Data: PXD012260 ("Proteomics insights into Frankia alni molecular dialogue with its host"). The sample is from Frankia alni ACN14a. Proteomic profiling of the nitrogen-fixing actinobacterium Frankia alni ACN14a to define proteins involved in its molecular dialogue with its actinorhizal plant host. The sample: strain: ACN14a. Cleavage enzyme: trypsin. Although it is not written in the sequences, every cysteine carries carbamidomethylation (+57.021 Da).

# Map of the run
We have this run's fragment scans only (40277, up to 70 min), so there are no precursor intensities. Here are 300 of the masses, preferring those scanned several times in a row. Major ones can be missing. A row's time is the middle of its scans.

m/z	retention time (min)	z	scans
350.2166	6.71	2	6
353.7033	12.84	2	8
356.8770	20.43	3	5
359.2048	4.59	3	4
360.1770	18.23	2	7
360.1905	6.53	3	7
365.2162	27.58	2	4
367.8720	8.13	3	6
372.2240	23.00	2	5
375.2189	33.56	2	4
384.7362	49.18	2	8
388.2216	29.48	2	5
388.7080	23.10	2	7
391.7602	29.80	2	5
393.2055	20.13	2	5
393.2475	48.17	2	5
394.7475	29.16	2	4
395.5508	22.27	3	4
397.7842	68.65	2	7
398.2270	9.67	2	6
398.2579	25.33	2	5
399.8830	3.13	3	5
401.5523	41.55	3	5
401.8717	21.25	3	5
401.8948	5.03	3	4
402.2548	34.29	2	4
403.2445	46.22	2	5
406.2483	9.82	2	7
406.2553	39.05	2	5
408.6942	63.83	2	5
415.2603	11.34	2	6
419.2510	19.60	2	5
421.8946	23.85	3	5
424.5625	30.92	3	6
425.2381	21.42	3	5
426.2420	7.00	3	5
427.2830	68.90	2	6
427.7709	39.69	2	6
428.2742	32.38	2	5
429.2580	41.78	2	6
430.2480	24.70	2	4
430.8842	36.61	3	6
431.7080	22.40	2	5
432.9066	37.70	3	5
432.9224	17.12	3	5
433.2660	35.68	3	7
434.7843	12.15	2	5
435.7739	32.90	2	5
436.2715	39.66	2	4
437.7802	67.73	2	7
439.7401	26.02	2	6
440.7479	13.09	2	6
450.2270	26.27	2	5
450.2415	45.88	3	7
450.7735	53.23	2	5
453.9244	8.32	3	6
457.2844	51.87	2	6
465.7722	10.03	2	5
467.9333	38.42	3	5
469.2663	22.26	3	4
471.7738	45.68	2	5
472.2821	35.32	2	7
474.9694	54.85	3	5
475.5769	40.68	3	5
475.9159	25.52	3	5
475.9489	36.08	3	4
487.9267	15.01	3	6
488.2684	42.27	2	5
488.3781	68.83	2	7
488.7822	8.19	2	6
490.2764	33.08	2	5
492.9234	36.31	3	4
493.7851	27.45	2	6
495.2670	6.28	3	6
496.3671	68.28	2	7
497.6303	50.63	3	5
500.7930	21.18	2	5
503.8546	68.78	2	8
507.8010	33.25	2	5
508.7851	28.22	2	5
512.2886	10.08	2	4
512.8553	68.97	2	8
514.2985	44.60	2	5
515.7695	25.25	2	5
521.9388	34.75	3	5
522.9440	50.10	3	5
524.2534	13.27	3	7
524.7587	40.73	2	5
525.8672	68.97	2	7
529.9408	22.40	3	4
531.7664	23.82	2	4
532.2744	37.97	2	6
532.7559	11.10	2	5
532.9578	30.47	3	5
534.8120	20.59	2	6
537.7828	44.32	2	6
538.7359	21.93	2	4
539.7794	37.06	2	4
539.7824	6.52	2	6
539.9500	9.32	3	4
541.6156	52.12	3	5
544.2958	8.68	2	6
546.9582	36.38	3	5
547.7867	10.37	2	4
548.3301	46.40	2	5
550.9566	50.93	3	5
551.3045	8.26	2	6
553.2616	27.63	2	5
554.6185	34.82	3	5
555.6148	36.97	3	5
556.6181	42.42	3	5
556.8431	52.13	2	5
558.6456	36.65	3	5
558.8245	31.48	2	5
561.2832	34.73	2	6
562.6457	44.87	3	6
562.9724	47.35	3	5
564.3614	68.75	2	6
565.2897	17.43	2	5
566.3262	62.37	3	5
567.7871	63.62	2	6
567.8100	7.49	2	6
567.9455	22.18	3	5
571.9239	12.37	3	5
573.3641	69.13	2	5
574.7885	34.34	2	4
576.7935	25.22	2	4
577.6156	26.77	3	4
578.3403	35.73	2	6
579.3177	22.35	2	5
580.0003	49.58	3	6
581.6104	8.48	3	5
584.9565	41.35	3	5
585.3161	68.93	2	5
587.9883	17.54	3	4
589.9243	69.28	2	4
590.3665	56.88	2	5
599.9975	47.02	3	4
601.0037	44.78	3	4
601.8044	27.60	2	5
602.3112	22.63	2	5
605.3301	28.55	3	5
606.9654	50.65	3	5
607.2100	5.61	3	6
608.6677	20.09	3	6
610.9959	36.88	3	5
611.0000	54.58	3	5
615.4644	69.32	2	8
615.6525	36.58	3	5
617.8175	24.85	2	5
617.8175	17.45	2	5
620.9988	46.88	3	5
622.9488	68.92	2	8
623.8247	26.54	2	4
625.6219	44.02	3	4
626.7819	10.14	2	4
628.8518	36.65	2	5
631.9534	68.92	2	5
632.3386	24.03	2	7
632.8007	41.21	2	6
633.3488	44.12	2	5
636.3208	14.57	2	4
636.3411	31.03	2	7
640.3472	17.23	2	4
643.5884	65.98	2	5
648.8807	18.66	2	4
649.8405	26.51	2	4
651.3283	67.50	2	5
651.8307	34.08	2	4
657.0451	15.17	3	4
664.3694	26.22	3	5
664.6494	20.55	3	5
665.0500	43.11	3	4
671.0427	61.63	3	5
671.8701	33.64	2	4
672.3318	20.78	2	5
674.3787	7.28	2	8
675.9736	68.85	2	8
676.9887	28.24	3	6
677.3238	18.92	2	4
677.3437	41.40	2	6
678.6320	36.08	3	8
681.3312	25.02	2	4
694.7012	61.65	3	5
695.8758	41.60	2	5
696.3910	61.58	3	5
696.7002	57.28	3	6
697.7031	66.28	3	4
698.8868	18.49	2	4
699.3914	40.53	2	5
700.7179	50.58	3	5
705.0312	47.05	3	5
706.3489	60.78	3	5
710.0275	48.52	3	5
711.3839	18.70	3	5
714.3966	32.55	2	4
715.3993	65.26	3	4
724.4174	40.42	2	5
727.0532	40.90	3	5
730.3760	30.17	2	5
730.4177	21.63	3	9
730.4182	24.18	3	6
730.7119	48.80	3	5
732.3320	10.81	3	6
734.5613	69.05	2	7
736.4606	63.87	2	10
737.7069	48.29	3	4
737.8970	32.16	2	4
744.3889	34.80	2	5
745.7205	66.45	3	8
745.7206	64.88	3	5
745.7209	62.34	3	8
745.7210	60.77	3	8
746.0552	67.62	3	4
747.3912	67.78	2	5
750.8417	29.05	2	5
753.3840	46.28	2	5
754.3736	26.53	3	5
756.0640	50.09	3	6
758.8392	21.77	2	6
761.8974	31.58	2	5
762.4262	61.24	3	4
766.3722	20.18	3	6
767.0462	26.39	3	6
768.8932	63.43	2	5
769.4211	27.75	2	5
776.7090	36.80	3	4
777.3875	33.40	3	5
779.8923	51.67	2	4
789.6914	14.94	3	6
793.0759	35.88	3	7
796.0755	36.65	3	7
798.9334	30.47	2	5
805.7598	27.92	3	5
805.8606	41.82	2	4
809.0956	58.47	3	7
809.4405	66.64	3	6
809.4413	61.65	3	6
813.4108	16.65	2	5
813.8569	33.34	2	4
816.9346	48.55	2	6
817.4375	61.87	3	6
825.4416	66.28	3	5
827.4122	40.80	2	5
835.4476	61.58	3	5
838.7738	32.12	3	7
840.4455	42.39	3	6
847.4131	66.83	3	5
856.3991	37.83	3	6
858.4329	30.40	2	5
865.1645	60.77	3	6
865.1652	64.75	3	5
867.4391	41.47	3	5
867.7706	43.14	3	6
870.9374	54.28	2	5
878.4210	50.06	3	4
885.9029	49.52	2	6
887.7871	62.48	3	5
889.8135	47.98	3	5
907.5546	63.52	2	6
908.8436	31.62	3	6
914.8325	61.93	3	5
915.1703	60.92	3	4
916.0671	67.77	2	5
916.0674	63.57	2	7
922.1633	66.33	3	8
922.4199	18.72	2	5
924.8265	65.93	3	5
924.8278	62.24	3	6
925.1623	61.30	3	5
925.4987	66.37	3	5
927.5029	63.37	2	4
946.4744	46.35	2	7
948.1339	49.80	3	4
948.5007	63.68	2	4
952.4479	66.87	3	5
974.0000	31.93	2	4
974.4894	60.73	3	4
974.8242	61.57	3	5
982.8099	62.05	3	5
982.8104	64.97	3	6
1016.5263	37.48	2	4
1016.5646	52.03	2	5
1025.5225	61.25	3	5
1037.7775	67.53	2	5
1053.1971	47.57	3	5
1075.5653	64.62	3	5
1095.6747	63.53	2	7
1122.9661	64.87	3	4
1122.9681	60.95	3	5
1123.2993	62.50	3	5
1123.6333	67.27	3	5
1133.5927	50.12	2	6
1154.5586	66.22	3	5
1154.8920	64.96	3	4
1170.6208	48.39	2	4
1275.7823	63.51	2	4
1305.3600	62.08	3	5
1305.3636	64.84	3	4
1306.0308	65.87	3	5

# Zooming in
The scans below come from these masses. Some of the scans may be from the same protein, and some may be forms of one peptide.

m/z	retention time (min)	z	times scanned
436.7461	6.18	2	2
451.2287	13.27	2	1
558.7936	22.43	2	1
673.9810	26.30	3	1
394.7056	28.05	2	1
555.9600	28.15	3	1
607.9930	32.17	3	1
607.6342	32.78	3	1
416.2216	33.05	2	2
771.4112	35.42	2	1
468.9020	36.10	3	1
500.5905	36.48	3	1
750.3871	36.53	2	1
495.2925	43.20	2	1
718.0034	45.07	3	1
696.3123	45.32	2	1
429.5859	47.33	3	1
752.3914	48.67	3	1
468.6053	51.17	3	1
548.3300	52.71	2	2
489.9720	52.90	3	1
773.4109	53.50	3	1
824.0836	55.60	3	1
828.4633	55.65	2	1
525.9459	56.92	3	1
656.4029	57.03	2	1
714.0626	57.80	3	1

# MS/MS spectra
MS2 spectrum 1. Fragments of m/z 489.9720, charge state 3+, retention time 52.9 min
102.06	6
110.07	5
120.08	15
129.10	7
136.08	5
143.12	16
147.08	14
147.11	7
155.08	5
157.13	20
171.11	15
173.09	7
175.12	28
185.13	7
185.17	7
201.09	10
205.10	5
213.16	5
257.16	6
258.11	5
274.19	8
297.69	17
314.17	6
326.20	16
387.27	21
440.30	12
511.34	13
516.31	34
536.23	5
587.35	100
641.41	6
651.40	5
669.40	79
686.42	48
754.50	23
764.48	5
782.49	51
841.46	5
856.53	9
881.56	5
Shortlist:
* RVALATGLVAELVR: 99%
Peaks accounted for:
Imm-E 102.06
b2-NH3(2+) 120.08
internal VA-CO 143.12
internal AT-H2O 155.08
internal AL-CO 157.13
internal VA 171.11
internal AT 173.09
y1 175.12
internal AL 185.13
internal LV-CO 185.17
internal AE 201.09
internal LV 213.16
y2-NH3 257.16
y2 274.19
b6-H2O(2+) 297.69
internal AEL 314.17
b7-H2O(2+) 326.20
y3 387.27
b4 440.30
b5 511.34
y4 516.31
y5 587.35
a7 641.41
b7-H2O 651.40
b7 669.40
y6 686.42
a8 754.50
b8-H2O 764.48
b8 782.49
y8 856.53
b9 881.56

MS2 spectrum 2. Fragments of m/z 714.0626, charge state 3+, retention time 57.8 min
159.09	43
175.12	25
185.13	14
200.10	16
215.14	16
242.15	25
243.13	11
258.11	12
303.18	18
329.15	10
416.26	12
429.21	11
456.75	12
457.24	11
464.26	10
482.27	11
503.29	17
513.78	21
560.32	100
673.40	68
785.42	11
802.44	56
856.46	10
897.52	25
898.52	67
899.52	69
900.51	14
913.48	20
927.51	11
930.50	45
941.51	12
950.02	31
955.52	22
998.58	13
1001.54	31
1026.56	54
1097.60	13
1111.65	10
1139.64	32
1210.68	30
Shortlist:
* LQETDRLVALAQELGSLGAR: 99%
Peaks accounted for:
y1 175.12
internal AL 185.13
internal AQ 200.10
internal EL-CO 215.14
b2 242.15
internal EL 243.13
internal QE 258.11
y3 303.18
internal AQE 329.15
y4 416.26
y9-H2O(2+) 456.75
y9-NH3(2+) 457.24
y5 503.29
b9(2+) 513.78
y6 560.32
y7 673.40
y8-NH3 785.42
y8 802.44
b7 856.46
y9-NH3 913.48
y9 930.50
y18-NH3(2+) 941.51
y18(2+) 950.02
b8 955.52
y10 1001.54
b9 1026.56
y11-NH3 1097.60
a10 1111.65
b10 1139.64
b11 1210.68

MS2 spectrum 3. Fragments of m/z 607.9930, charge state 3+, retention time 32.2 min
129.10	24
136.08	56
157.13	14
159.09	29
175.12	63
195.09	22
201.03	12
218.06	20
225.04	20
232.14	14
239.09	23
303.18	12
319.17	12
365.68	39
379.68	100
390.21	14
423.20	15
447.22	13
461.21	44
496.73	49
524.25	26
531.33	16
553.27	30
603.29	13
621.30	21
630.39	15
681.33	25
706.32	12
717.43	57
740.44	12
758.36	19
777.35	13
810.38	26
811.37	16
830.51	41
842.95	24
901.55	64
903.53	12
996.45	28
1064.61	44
Shortlist:
* HGLDTPHYAISVIKDR: 99%
Peaks accounted for:
Imm-Y 136.08
y1 175.12
b2 195.09
b7(2+) 379.68
b4 423.20
b8(2+) 461.21
b9(2+) 496.73
b5 524.25
y4 531.33
b10(2+) 553.27
b6-H2O 603.29
b6 621.30
y5 630.39
y6 717.43
b7 758.36
y7 830.51
y15(2+) 842.95
y8 901.55
y9 1064.61
Likely co-fragmented peptide: GCWEQYASGR (2+), giving b2 218.06, y2 232.14, y3 319.17, y4 390.21, y6 681.33, y7 810.38, y8 996.45

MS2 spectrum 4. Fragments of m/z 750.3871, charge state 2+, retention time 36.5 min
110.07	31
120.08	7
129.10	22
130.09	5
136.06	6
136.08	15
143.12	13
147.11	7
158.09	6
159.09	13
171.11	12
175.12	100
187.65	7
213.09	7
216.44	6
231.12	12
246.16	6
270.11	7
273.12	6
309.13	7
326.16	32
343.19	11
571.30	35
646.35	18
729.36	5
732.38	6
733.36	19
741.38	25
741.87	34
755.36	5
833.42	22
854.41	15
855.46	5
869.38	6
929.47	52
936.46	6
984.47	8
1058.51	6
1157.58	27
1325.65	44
Shortlist:
* WRVEPGELTAADR: 90%
Peaks accounted for:
y1-NH3 158.09
Imm-W 159.09
y1 175.12
y2-NH3 273.12
b2-NH3 326.16
b2 343.19
b4 571.30
y6 646.35
precursor-H2O(2+) 741.38
precursor-NH3(2+) 741.87
b7 854.41
y9 929.47
y10 1058.51
y11 1157.58
b12 1325.65

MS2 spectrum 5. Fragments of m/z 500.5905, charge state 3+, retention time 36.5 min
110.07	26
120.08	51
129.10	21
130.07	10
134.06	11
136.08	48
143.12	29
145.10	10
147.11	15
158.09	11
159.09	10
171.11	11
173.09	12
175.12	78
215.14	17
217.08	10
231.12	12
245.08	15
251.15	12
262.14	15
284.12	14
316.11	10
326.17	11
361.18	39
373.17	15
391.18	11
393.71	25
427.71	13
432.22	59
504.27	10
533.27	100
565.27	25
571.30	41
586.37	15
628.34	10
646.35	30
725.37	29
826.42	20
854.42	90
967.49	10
The same neutral mass as scan 4, at another charge and at about the same time. Shared peaks include scan 4's b4, b7, y1 and y6.
Shortlist:
* WRVEPGELTAADR: 99%
Peaks accounted for:
internal TA-CO 145.10
y1-NH3 158.09
Imm-W 159.09
internal TA 173.09
y1 175.12
internal LT 215.14
internal EPG 284.12
y3 361.18
b7(2+) 427.71
y4 432.22
y5 533.27
b4 571.30
y6-H2O 628.34
y6 646.35
b6 725.37
a7 826.42
b7 854.42
b8 967.49

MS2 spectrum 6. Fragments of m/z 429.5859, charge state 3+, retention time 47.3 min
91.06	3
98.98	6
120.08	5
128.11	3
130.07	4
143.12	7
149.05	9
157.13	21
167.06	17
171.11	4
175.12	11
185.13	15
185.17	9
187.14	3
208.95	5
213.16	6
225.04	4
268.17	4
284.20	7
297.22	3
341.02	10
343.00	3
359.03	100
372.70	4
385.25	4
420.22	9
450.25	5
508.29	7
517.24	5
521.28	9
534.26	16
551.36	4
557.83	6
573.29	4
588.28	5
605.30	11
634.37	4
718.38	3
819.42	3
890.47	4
Shortlist:
* ALVLATLANGTSR: 99%
Peaks accounted for:
a2 157.13
y1 175.12
b2 185.13
b3 284.20
y4 420.22
y5-NH3 517.24
y5 534.26
b6-H2O 551.36
y6-NH3 588.28
y6 605.30
y7 718.38
y9 890.47

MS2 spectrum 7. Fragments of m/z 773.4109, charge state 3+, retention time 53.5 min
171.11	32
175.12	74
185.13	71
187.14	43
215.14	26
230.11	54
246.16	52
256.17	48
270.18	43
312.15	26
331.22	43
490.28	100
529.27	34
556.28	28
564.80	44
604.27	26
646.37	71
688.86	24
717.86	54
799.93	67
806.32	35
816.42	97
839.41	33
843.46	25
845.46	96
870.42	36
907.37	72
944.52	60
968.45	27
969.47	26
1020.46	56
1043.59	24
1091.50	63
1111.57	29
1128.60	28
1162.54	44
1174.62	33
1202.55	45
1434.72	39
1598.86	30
Shortlist:
* IAAAYDIPDVIMVKPGVGETTR as its M+2 isotope: 90%
Peaks accounted for:
y1 175.12
b2 185.13
b3 256.17
internal PDV 312.15
internal PDVIM 556.28
y15(2+) 799.93
y8 816.42
y9 944.52
y10 1043.59
y11 1174.62
y15 1598.86

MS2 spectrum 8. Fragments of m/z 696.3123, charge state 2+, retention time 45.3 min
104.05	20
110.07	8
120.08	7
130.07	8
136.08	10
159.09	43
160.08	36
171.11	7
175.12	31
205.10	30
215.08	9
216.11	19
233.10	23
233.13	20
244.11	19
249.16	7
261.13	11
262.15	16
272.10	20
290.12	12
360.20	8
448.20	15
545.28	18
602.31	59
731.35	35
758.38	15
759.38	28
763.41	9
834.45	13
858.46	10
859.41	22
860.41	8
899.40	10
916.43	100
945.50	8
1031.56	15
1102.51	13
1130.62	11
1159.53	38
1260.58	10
Shortlist:
* MTGWGQEGPWSR: 99%
Peaks accounted for:
Imm-M 104.05
Imm-W 159.09
y1 175.12
a2 205.10
b2-H2O 215.08
internal GW-CO 216.11
b2 233.10
internal GW 244.11
y2 262.15
b3-H2O 272.10
b3 290.12
y4 545.28
y5 602.31
y6 731.35
y7 859.41
y8-NH3 899.40
y8 916.43
y9 1102.51
y10 1159.53
y11 1260.58

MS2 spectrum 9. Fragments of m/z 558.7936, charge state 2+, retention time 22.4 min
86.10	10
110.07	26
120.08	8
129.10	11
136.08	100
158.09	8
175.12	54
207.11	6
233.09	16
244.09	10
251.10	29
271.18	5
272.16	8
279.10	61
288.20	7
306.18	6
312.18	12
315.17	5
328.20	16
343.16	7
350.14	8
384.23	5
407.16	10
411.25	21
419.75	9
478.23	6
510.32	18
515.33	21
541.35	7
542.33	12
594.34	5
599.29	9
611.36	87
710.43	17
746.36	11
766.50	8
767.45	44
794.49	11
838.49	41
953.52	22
Shortlist:
* YDAGVTVVHR: 99%
Peaks accounted for:
Imm-H 110.07
Imm-Y 136.08
y1-NH3 158.09
y1 175.12
internal DAG 244.09
a2 251.10
b2 279.10
y5(2+) 306.18
y2 312.18
internal DAGV 343.16
b3 350.14
y7(2+) 384.23
b4 407.16
y3 411.25
y8(2+) 419.75
y4 510.32
y5-NH3 594.34
y5 611.36
y6 710.43
y7 767.45
y8 838.49
y9 953.52

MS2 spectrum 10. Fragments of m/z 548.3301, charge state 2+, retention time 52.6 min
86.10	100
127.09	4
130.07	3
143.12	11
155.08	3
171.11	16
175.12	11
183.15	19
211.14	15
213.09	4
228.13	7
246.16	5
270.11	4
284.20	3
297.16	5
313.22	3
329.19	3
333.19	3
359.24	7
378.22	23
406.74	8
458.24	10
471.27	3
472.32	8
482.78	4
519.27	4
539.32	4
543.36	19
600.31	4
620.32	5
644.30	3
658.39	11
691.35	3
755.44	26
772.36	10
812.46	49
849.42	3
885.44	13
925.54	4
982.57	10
Shortlist:
* LGLGPDALLAR: 99%
Peaks accounted for:
Imm-L/I 86.10
internal GP-CO 127.09
a2 143.12
internal GP 155.08
b2 171.11
y1 175.12
internal PD 213.09
internal GLG 228.13
y2 246.16
internal GPD 270.11
b3 284.20
y3 359.24
y7(2+) 378.22
y8(2+) 406.74
y4 472.32
y10-H2O(2+) 482.78
precursor-H2O(2+) 539.32
y5 543.36
y6 658.39
y7 755.44
y8 812.46
y9 925.54
y10 982.57

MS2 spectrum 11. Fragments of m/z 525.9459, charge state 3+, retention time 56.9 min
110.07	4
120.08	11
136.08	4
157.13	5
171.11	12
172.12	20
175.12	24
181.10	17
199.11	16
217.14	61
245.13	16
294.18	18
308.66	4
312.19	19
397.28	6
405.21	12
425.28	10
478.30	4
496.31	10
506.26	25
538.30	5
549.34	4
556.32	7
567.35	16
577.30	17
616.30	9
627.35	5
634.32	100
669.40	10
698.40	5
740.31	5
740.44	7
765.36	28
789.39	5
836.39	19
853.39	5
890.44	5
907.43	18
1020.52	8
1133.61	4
Shortlist:
* MLPTLLAAMGATTER: 99%
Peaks accounted for:
internal PT-CO 171.11
y1 175.12
internal PT-H2O 181.10
internal PT 199.11
a2 217.14
b2 245.13
internal LPT-H2O 294.18
y6-H2O(2+) 308.66
internal LPT 312.19
y3 405.21
internal LPTL 425.28
internal PTLLA 496.31
y4 506.26
b5-H2O 538.30
b5 556.32
internal PTLLAA 567.35
y5 577.30
y6-H2O 616.30
y6 634.32
b6 669.40
b7 740.44
y7 765.36
y8 836.39
y9 907.43
y10 1020.52
y11 1133.61

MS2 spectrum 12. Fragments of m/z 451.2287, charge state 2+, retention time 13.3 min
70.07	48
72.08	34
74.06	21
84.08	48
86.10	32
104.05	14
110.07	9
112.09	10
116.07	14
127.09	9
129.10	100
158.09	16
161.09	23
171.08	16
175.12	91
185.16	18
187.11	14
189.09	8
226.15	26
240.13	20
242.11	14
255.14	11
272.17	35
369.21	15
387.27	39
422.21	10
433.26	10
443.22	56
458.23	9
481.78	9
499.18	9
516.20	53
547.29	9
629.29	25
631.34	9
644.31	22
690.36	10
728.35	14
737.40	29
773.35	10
Shortlist:
* KEWGEPR: 99%
Peaks accounted for:
Imm-P 70.07
Imm-K-NH3 84.08
Imm-R-NH3 112.09
y1-NH3 158.09
y1 175.12
b2-H2O 240.13
y2-NH3 255.14
y2 272.17
y4 458.23
y5 644.31
y6 773.35
Likely co-fragmented peptide: RDDELVR (2+), giving y3 387.27, b4 516.20, b5 629.29, y5 631.34, b6 728.35

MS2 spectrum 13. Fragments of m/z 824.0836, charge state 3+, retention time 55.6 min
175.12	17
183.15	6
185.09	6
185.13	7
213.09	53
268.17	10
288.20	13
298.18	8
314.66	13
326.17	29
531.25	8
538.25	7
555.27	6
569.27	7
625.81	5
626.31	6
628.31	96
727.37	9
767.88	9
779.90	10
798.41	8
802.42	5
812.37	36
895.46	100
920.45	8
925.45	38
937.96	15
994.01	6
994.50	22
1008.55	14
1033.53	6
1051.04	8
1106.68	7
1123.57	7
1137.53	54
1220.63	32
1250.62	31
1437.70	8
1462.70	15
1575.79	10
Shortlist:
* WRPDAADLPDLPDLPAVPGPSDR: 99%
Peaks accounted for:
y1 175.12
internal PS 185.09
internal PD 213.09
internal PAV 268.17
y6(2+) 314.66
internal DLP 326.17
y5 531.25
b4-NH3 538.25
b4 555.27
b10(2+) 569.27
b11(2+) 625.81
b5 626.31
y6 628.31
y7 727.37
y8 798.41
b7 812.37
y9 895.46
b8 925.45
y10 1008.55
y11 1123.57
b10 1137.53
y12 1220.63
b11 1250.62
b13 1462.70
b14 1575.79

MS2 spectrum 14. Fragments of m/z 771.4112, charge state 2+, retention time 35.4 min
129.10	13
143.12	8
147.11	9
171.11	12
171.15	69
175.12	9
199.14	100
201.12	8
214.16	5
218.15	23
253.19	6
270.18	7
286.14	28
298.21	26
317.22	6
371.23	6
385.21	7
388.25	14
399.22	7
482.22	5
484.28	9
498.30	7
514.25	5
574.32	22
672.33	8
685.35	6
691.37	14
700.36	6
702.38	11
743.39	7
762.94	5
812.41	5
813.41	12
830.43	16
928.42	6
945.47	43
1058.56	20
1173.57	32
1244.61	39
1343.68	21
Shortlist:
* VVVADIDQQGEAVAK: 99%
Peaks accounted for:
y1-H2O 129.10
internal VA-CO 143.12
y1 147.11
internal VA 171.11
a2 171.15
b2 199.14
y2-NH3 201.12
y2 218.15
internal VVA 270.18
internal VAD 286.14
b3 298.21
y3 317.22
y4-NH3 371.23
internal VVAD 385.21
y4 388.25
internal VADI 399.22
b5 484.28
y6 574.32
y7-NH3 685.35
y7 702.38
y8-NH3 813.41
y8 830.43
y9-NH3 928.42
y9 945.47
y10 1058.56
y11 1173.57
y12 1244.61
y13 1343.68

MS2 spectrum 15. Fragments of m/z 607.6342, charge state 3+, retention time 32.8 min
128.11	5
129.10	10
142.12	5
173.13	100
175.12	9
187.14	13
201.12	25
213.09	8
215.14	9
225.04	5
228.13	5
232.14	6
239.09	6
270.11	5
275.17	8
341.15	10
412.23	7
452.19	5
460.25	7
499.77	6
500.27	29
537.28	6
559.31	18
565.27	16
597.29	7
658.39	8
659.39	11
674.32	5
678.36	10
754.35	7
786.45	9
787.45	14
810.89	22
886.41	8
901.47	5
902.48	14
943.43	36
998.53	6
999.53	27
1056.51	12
Shortlist:
* TVLNAEHIGPDDFHGAK: 99%
Peaks accounted for:
y1-H2O 129.10
a2 173.13
b2 201.12
internal PD 213.09
internal LN 228.13
internal GPD 270.11
y3 275.17
y4 412.23
internal NAEH 452.19
y11(2+) 597.29
y6 674.32
y14(2+) 754.35
y15(2+) 810.89
y8 886.41
y9 943.43
y10 1056.51

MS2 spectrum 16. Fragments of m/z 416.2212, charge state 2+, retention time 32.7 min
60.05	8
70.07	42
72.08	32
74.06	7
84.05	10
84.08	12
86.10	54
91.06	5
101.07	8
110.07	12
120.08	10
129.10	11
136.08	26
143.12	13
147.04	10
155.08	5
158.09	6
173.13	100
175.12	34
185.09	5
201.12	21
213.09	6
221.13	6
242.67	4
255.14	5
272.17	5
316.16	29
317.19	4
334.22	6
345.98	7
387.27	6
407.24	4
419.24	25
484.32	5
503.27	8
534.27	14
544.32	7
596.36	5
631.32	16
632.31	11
Shortlist:
* TVPDFPR: 99%
Peaks accounted for:
Imm-P 70.07
Imm-V 72.08
a1 74.06
Imm-F 120.08
y1-NH3 158.09
a2 173.13
y1 175.12
internal PD-CO 185.09
b2 201.12
internal PD 213.09
y2-NH3 255.14
y2 272.17
y5(2+) 316.16
y3 419.24
y4 534.27
y5 631.32

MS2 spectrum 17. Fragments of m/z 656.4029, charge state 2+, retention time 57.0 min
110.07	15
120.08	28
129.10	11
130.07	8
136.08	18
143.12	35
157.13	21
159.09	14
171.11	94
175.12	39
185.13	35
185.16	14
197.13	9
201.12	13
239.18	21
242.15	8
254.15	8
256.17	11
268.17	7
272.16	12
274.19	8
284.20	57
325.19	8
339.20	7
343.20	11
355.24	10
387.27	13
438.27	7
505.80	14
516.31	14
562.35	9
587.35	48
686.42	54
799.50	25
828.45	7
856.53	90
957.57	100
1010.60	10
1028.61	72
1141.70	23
Relative to scan 1, this peptide measures about 156.10 Da lighter. Recurring here: that scan's y1, y2, y3, y4, y5, y6 and y8. Shifted by that mass: that scan's b4 to 284.20 (b3 here), b5 to 355.24 (b4 here).
Shortlist:
* VALATGLVAELVR: 99%
Peaks accounted for:
a2 143.12
internal AL-CO 157.13
b2 171.11
y1 175.12
internal AL 185.13
internal TGL-H2O 254.15
internal ALA 256.17
internal TGL 272.16
y2 274.19
b3 284.20
internal LATG 343.20
b4 355.24
y3 387.27
b5-H2O 438.27
y10-H2O(2+) 505.80
y4 516.31
y11-H2O(2+) 562.35
y5 587.35
y6 686.42
y7 799.50
y8 856.53
y9 957.57
y10-H2O 1010.60
y10 1028.61
y11 1141.70

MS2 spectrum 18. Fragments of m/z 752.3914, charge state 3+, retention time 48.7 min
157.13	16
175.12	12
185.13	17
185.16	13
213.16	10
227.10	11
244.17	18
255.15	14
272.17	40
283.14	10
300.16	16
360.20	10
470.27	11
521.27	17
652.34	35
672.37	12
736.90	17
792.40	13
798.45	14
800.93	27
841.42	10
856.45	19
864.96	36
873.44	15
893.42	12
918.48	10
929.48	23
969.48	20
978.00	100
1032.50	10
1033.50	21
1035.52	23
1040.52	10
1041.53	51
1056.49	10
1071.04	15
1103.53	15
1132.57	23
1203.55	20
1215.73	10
Shortlist:
* IADPEQQEEFLRPVIEGGAR as its M+1 isotope: 99%
Peaks accounted for:
a2 157.13
y1 175.12
b2 185.13
internal VI-CO 185.16
internal VI 213.16
internal PE 227.10
y4 360.20
y17(3+) 652.34
y12(2+) 672.37
y13(2+) 736.90
y8 798.45
y14(2+) 800.93
y15-NH3(2+) 856.45
y15(2+) 864.96
y16(2+) 929.48
y17(2+) 978.00
y18(2+) 1035.52
b19(2+) 1040.52
y19(2+) 1071.04

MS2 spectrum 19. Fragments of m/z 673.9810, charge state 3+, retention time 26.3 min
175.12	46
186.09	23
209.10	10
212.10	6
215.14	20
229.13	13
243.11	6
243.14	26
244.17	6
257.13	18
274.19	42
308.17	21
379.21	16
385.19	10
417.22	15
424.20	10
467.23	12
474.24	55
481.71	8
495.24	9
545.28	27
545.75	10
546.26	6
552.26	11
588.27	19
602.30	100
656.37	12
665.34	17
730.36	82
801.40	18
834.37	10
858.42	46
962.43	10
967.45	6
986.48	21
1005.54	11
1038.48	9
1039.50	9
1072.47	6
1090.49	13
Shortlist: unidentified
Seems to contain ions of: IEYDGAGAGAGAGAGAGAGAGGGGAR (3+), giving y1 175.12, b2 243.14, y5 417.22, y6 474.24, y7 545.28, y8 602.30, y10 730.36, y11 801.40, y12 858.42, y14 986.48

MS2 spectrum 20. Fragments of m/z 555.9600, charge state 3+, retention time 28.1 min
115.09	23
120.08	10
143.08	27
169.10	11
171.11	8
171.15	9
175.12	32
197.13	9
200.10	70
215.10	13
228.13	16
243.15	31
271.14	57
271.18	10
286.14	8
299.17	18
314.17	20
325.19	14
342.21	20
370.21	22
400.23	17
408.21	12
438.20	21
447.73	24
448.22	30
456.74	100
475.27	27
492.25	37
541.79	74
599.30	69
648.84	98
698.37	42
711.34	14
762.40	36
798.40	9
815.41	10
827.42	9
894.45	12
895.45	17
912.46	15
Shortlist:
* AAGAVVDVAPPGADGSRR: 99%
Peaks accounted for:
a2 115.09
b2 143.08
internal AP 169.10
internal AV 171.11
y1 175.12
b3 200.10
internal VD 215.10
internal GAV 228.13
a4 243.15
b4 271.14
internal DVA 286.14
internal AGAV 299.17
internal VVD 314.17
a5 342.21
b5 370.21
y8(2+) 408.21
internal PPGAD 438.20
y9-H2O(2+) 447.73
y9-NH3(2+) 448.22
y9(2+) 456.74
y4 475.27
y10(2+) 492.25
y11(2+) 541.79
y12(2+) 599.30
y13(2+) 648.84
y14(2+) 698.37
y16(2+) 762.40
y8 815.41
y9-H2O 894.45
y9-NH3 895.45
y9 912.46

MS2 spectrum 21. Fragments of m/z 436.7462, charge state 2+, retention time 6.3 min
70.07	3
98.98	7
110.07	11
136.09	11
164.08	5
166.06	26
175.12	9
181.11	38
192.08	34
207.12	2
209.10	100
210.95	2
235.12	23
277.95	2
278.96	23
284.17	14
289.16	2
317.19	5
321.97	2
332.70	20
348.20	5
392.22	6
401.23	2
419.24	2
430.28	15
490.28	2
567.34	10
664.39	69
Shortlist:
* AHPHLAAR: 99%
Peaks accounted for:
Imm-P 70.07
Imm-H 110.07
y1 175.12
a2 181.11
internal HP-CO 207.12
b2 209.10
internal HP 235.12
y5(2+) 284.17
y3 317.19
y6(2+) 332.70
internal PHL 348.20
y7(2+) 401.23
internal PHLA 419.24
y4 430.28
internal PHLAA 490.28
y5 567.34
y6 664.39

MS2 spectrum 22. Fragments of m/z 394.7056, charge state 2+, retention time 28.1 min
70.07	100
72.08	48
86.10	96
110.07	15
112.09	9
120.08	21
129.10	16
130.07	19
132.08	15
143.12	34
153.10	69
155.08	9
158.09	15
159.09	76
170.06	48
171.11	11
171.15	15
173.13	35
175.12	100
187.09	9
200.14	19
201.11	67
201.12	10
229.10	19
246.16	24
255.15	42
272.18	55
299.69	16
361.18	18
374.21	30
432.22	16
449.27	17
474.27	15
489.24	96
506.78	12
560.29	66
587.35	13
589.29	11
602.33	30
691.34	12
Shortlist:
* WLGAADR: 99%
Peaks accounted for:
Imm-L/I 86.10
Imm-R-NH3 112.09
y1-NH3 158.09
Imm-W 159.09
y1 175.12
a2 272.18
y3 361.18
y4 432.22
y5 489.24
y6 602.33

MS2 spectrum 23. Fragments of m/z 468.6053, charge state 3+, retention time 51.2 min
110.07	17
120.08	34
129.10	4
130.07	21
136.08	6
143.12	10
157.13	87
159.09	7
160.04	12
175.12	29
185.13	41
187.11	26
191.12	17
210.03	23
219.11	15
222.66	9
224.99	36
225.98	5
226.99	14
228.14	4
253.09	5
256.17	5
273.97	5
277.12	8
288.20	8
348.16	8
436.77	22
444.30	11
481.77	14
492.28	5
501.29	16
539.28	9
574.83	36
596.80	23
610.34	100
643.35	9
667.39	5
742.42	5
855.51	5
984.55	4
Shortlist:
* ALAFELVTDRIR: 99%
Peaks accounted for:
Imm-F 120.08
a2 157.13
y1 175.12
b2 185.13
internal AF-CO 191.12
internal AF 219.11
y3(2+) 222.66
b3 256.17
internal FE 277.12
y2 288.20
internal AFE 348.16
y7(2+) 436.77
y3 444.30
y8-H2O(2+) 492.28
y8(2+) 501.29
y9(2+) 574.83
y10(2+) 610.34
y5-NH3 643.35
y6-NH3 742.42
y7-NH3 855.51
y8-NH3 984.55

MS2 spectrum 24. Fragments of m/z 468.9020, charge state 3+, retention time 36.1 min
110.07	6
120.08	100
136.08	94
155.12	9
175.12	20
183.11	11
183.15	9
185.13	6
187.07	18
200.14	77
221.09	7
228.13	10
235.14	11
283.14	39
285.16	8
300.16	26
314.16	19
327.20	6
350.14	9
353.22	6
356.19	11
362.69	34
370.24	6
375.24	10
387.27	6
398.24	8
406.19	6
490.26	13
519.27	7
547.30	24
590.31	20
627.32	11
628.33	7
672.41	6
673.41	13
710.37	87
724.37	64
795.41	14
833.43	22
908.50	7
Shortlist:
* FYGELAPHDLSR: 99%
Peaks accounted for:
Imm-H 110.07
Imm-F 120.08
Imm-Y 136.08
y1 175.12
internal LA 185.13
internal GE 187.07
internal YG 221.09
a2 283.14
internal GEL 300.16
y5(2+) 314.16
internal YGE 350.14
y6(2+) 362.69
y3 375.24
y4 490.26
y9(2+) 519.27
y5 627.32
y6 724.37
y7 795.41
y8 908.50

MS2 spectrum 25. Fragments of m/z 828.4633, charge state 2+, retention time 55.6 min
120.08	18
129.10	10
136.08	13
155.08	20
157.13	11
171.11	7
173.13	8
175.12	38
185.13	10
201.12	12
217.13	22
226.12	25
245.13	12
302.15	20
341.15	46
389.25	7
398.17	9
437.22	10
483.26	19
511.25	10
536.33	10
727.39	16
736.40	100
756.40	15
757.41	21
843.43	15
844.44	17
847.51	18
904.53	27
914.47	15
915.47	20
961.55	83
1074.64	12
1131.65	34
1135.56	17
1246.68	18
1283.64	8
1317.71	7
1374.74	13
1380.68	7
Shortlist:
* LAPGADGLGGPTLFLTR: 99%
Peaks accounted for:
Imm-F 120.08
internal PG 155.08
a2 157.13
internal GL 171.11
y1 175.12
b2 185.13
internal APG 226.12
internal PGAD 341.15
y3 389.25
internal PGADG 398.17
internal PGADGL 511.25
y4 536.33
y15-H2O(2+) 727.39
y15(2+) 736.40
y7 847.51
y8 904.53
y9 961.55
y10 1074.64
y11 1131.65
y12 1246.68
y13 1317.71
y14 1374.74

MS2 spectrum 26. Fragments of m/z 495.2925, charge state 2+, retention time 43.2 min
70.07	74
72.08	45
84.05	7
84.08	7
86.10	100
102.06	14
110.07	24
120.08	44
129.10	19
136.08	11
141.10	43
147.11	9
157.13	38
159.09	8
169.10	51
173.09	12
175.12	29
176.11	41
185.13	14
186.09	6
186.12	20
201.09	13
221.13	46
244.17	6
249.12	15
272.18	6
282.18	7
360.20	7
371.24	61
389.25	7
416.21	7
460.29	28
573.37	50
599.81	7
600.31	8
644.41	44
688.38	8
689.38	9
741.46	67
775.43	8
Shortlist:
* FTPALATLR: 99%
Peaks accounted for:
Imm-P 70.07
Imm-L/I 86.10
Imm-F 120.08
internal PA-CO 141.10
internal AL-CO 157.13
internal PA 169.10
internal AT 173.09
y1 175.12
internal AL 185.13
a2 221.13
b2 249.12
internal PAL 282.18
y7(2+) 371.24
y3 389.25
y4 460.29
y5 573.37
y6 644.41
y7 741.46

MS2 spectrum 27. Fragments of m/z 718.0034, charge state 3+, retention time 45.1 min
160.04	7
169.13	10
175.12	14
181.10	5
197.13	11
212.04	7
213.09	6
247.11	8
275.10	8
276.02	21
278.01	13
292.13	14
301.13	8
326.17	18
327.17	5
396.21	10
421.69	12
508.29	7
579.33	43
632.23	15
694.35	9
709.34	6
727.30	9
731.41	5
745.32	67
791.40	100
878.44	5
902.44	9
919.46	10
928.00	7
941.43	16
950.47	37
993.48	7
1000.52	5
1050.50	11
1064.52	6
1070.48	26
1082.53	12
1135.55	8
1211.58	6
Shortlist:
* HYSEDLPVEYQPDAGYLR: 99%
Peaks accounted for:
internal PV-CO 169.13
y1 175.12
internal PV 197.13
internal PD 213.09
internal YQ 292.13
b2 301.13
internal DLP 326.17
y7(2+) 396.21
b7(2+) 421.69
y4 508.29
y5 579.33
b5 632.23
y6 694.35
b6-H2O 727.30
b6 745.32
y7 791.40
y8-NH3 902.44
y8 919.46
b8 941.43
y9-H2O 1064.52
b9 1070.48
y9 1082.53
y10 1211.58

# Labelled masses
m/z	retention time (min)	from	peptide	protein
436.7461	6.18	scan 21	AHPHLAAR	Fatty acid-CoA racemase (Q0RGH8)
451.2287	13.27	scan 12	KEWGEPR	Fatty acid-CoA racemase (Q0RGH8)
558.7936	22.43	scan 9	YDAGVTVVHR	aroA
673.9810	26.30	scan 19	unknown	-
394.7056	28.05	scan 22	WLGAADR	Medium-chain Acyl-CoA dehydrogenase (Q0RGH7)
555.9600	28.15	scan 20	AAGAVVDVAPPGADGSRR	aroA
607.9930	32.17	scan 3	HGLDTPHYAISVIKDR	Uncharacterized protein (Q0RDF6)
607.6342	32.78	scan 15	TVLNAEHIGPDDFHGAK	Uncharacterized protein (Q0RDF6)
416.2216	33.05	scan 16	TVPDFPR	aroA
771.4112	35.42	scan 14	VVVADIDQQGEAVAK	Uncharacterized protein (Q0RLA2)
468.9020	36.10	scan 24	FYGELAPHDLSR	Uncharacterized protein (Q0RDF6)
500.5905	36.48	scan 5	WRVEPGELTAADR	aroA
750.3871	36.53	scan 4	WRVEPGELTAADR	aroA
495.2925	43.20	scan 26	FTPALATLR	aroA
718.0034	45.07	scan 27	HYSEDLPVEYQPDAGYLR	Uncharacterized protein (Q0RDF6)
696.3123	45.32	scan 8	MTGWGQEGPWSR	Fatty acid-CoA racemase (Q0RGH8)
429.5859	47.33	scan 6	ALVLATLANGTSR	aroA
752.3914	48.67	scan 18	IADPEQQEEFLRPVIEGGAR as its M+1 isotope	Medium-chain Acyl-CoA dehydrogenase (Q0RGH7)
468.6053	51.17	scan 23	ALAFELVTDRIR	Uncharacterized protein (Q0RLA2)
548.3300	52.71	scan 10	LGLGPDALLAR	Fatty acid-CoA racemase (Q0RGH8)
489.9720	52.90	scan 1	RVALATGLVAELVR	Uncharacterized protein (Q0RDF6)
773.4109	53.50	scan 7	IAAAYDIPDVIMVKPGVGETTR as its M+2 isotope	Uncharacterized protein (Q0RDF6)
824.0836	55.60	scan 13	WRPDAADLPDLPDLPAVPGPSDR	Uncharacterized protein (Q0RDF6)
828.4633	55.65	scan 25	LAPGADGLGGPTLFLTR	Medium-chain Acyl-CoA dehydrogenase (Q0RGH7)
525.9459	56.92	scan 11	MLPTLLAAMGATTER	aroA
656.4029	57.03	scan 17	VALATGLVAELVR	Uncharacterized protein (Q0RDF6)
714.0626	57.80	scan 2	LQETDRLVALAQELGSLGAR	aroA

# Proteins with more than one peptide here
- Scans 1, 3, 7, 13, 15, 17, 24 and 27: 8 peptides of Uncharacterized protein (FRAAL5888, Q0RDF6). These scans cover residues 52-69, 81-94, 124-139, 224-252, 294-315 and 379-401 of its 417 residues.
- Scans 2, 4, 5, 6, 9, 11, 16, 20 and 26: 8 peptides of 3-phosphoshikimate 1-carboxyvinyltransferase (aroA, Q0RD35). These scans cover residues 42-54, 112-120, 192-201, 220-250, 288-302, 353-372 and 425-431 of its 439 residues.
- Scans 8, 10, 12 and 21: 4 peptides of Fatty acid-CoA racemase (FRAAL4768, Q0RGH8). These scans cover residues 79-89, 98-109, 193-199 and 295-302 of its 352 residues.
- Scans 14 and 23: 2 peptides of Uncharacterized protein (FRAAL3059, Q0RLA2). These scans cover residues 9-23 and 147-158 of its 262 residues.
- Scans 18, 22 and 25: 3 peptides of Medium-chain Acyl-CoA dehydrogenase (FRAAL4769, Q0RGH7). These scans cover residues 108-127, 180-196 and 260-266 of its 409 residues.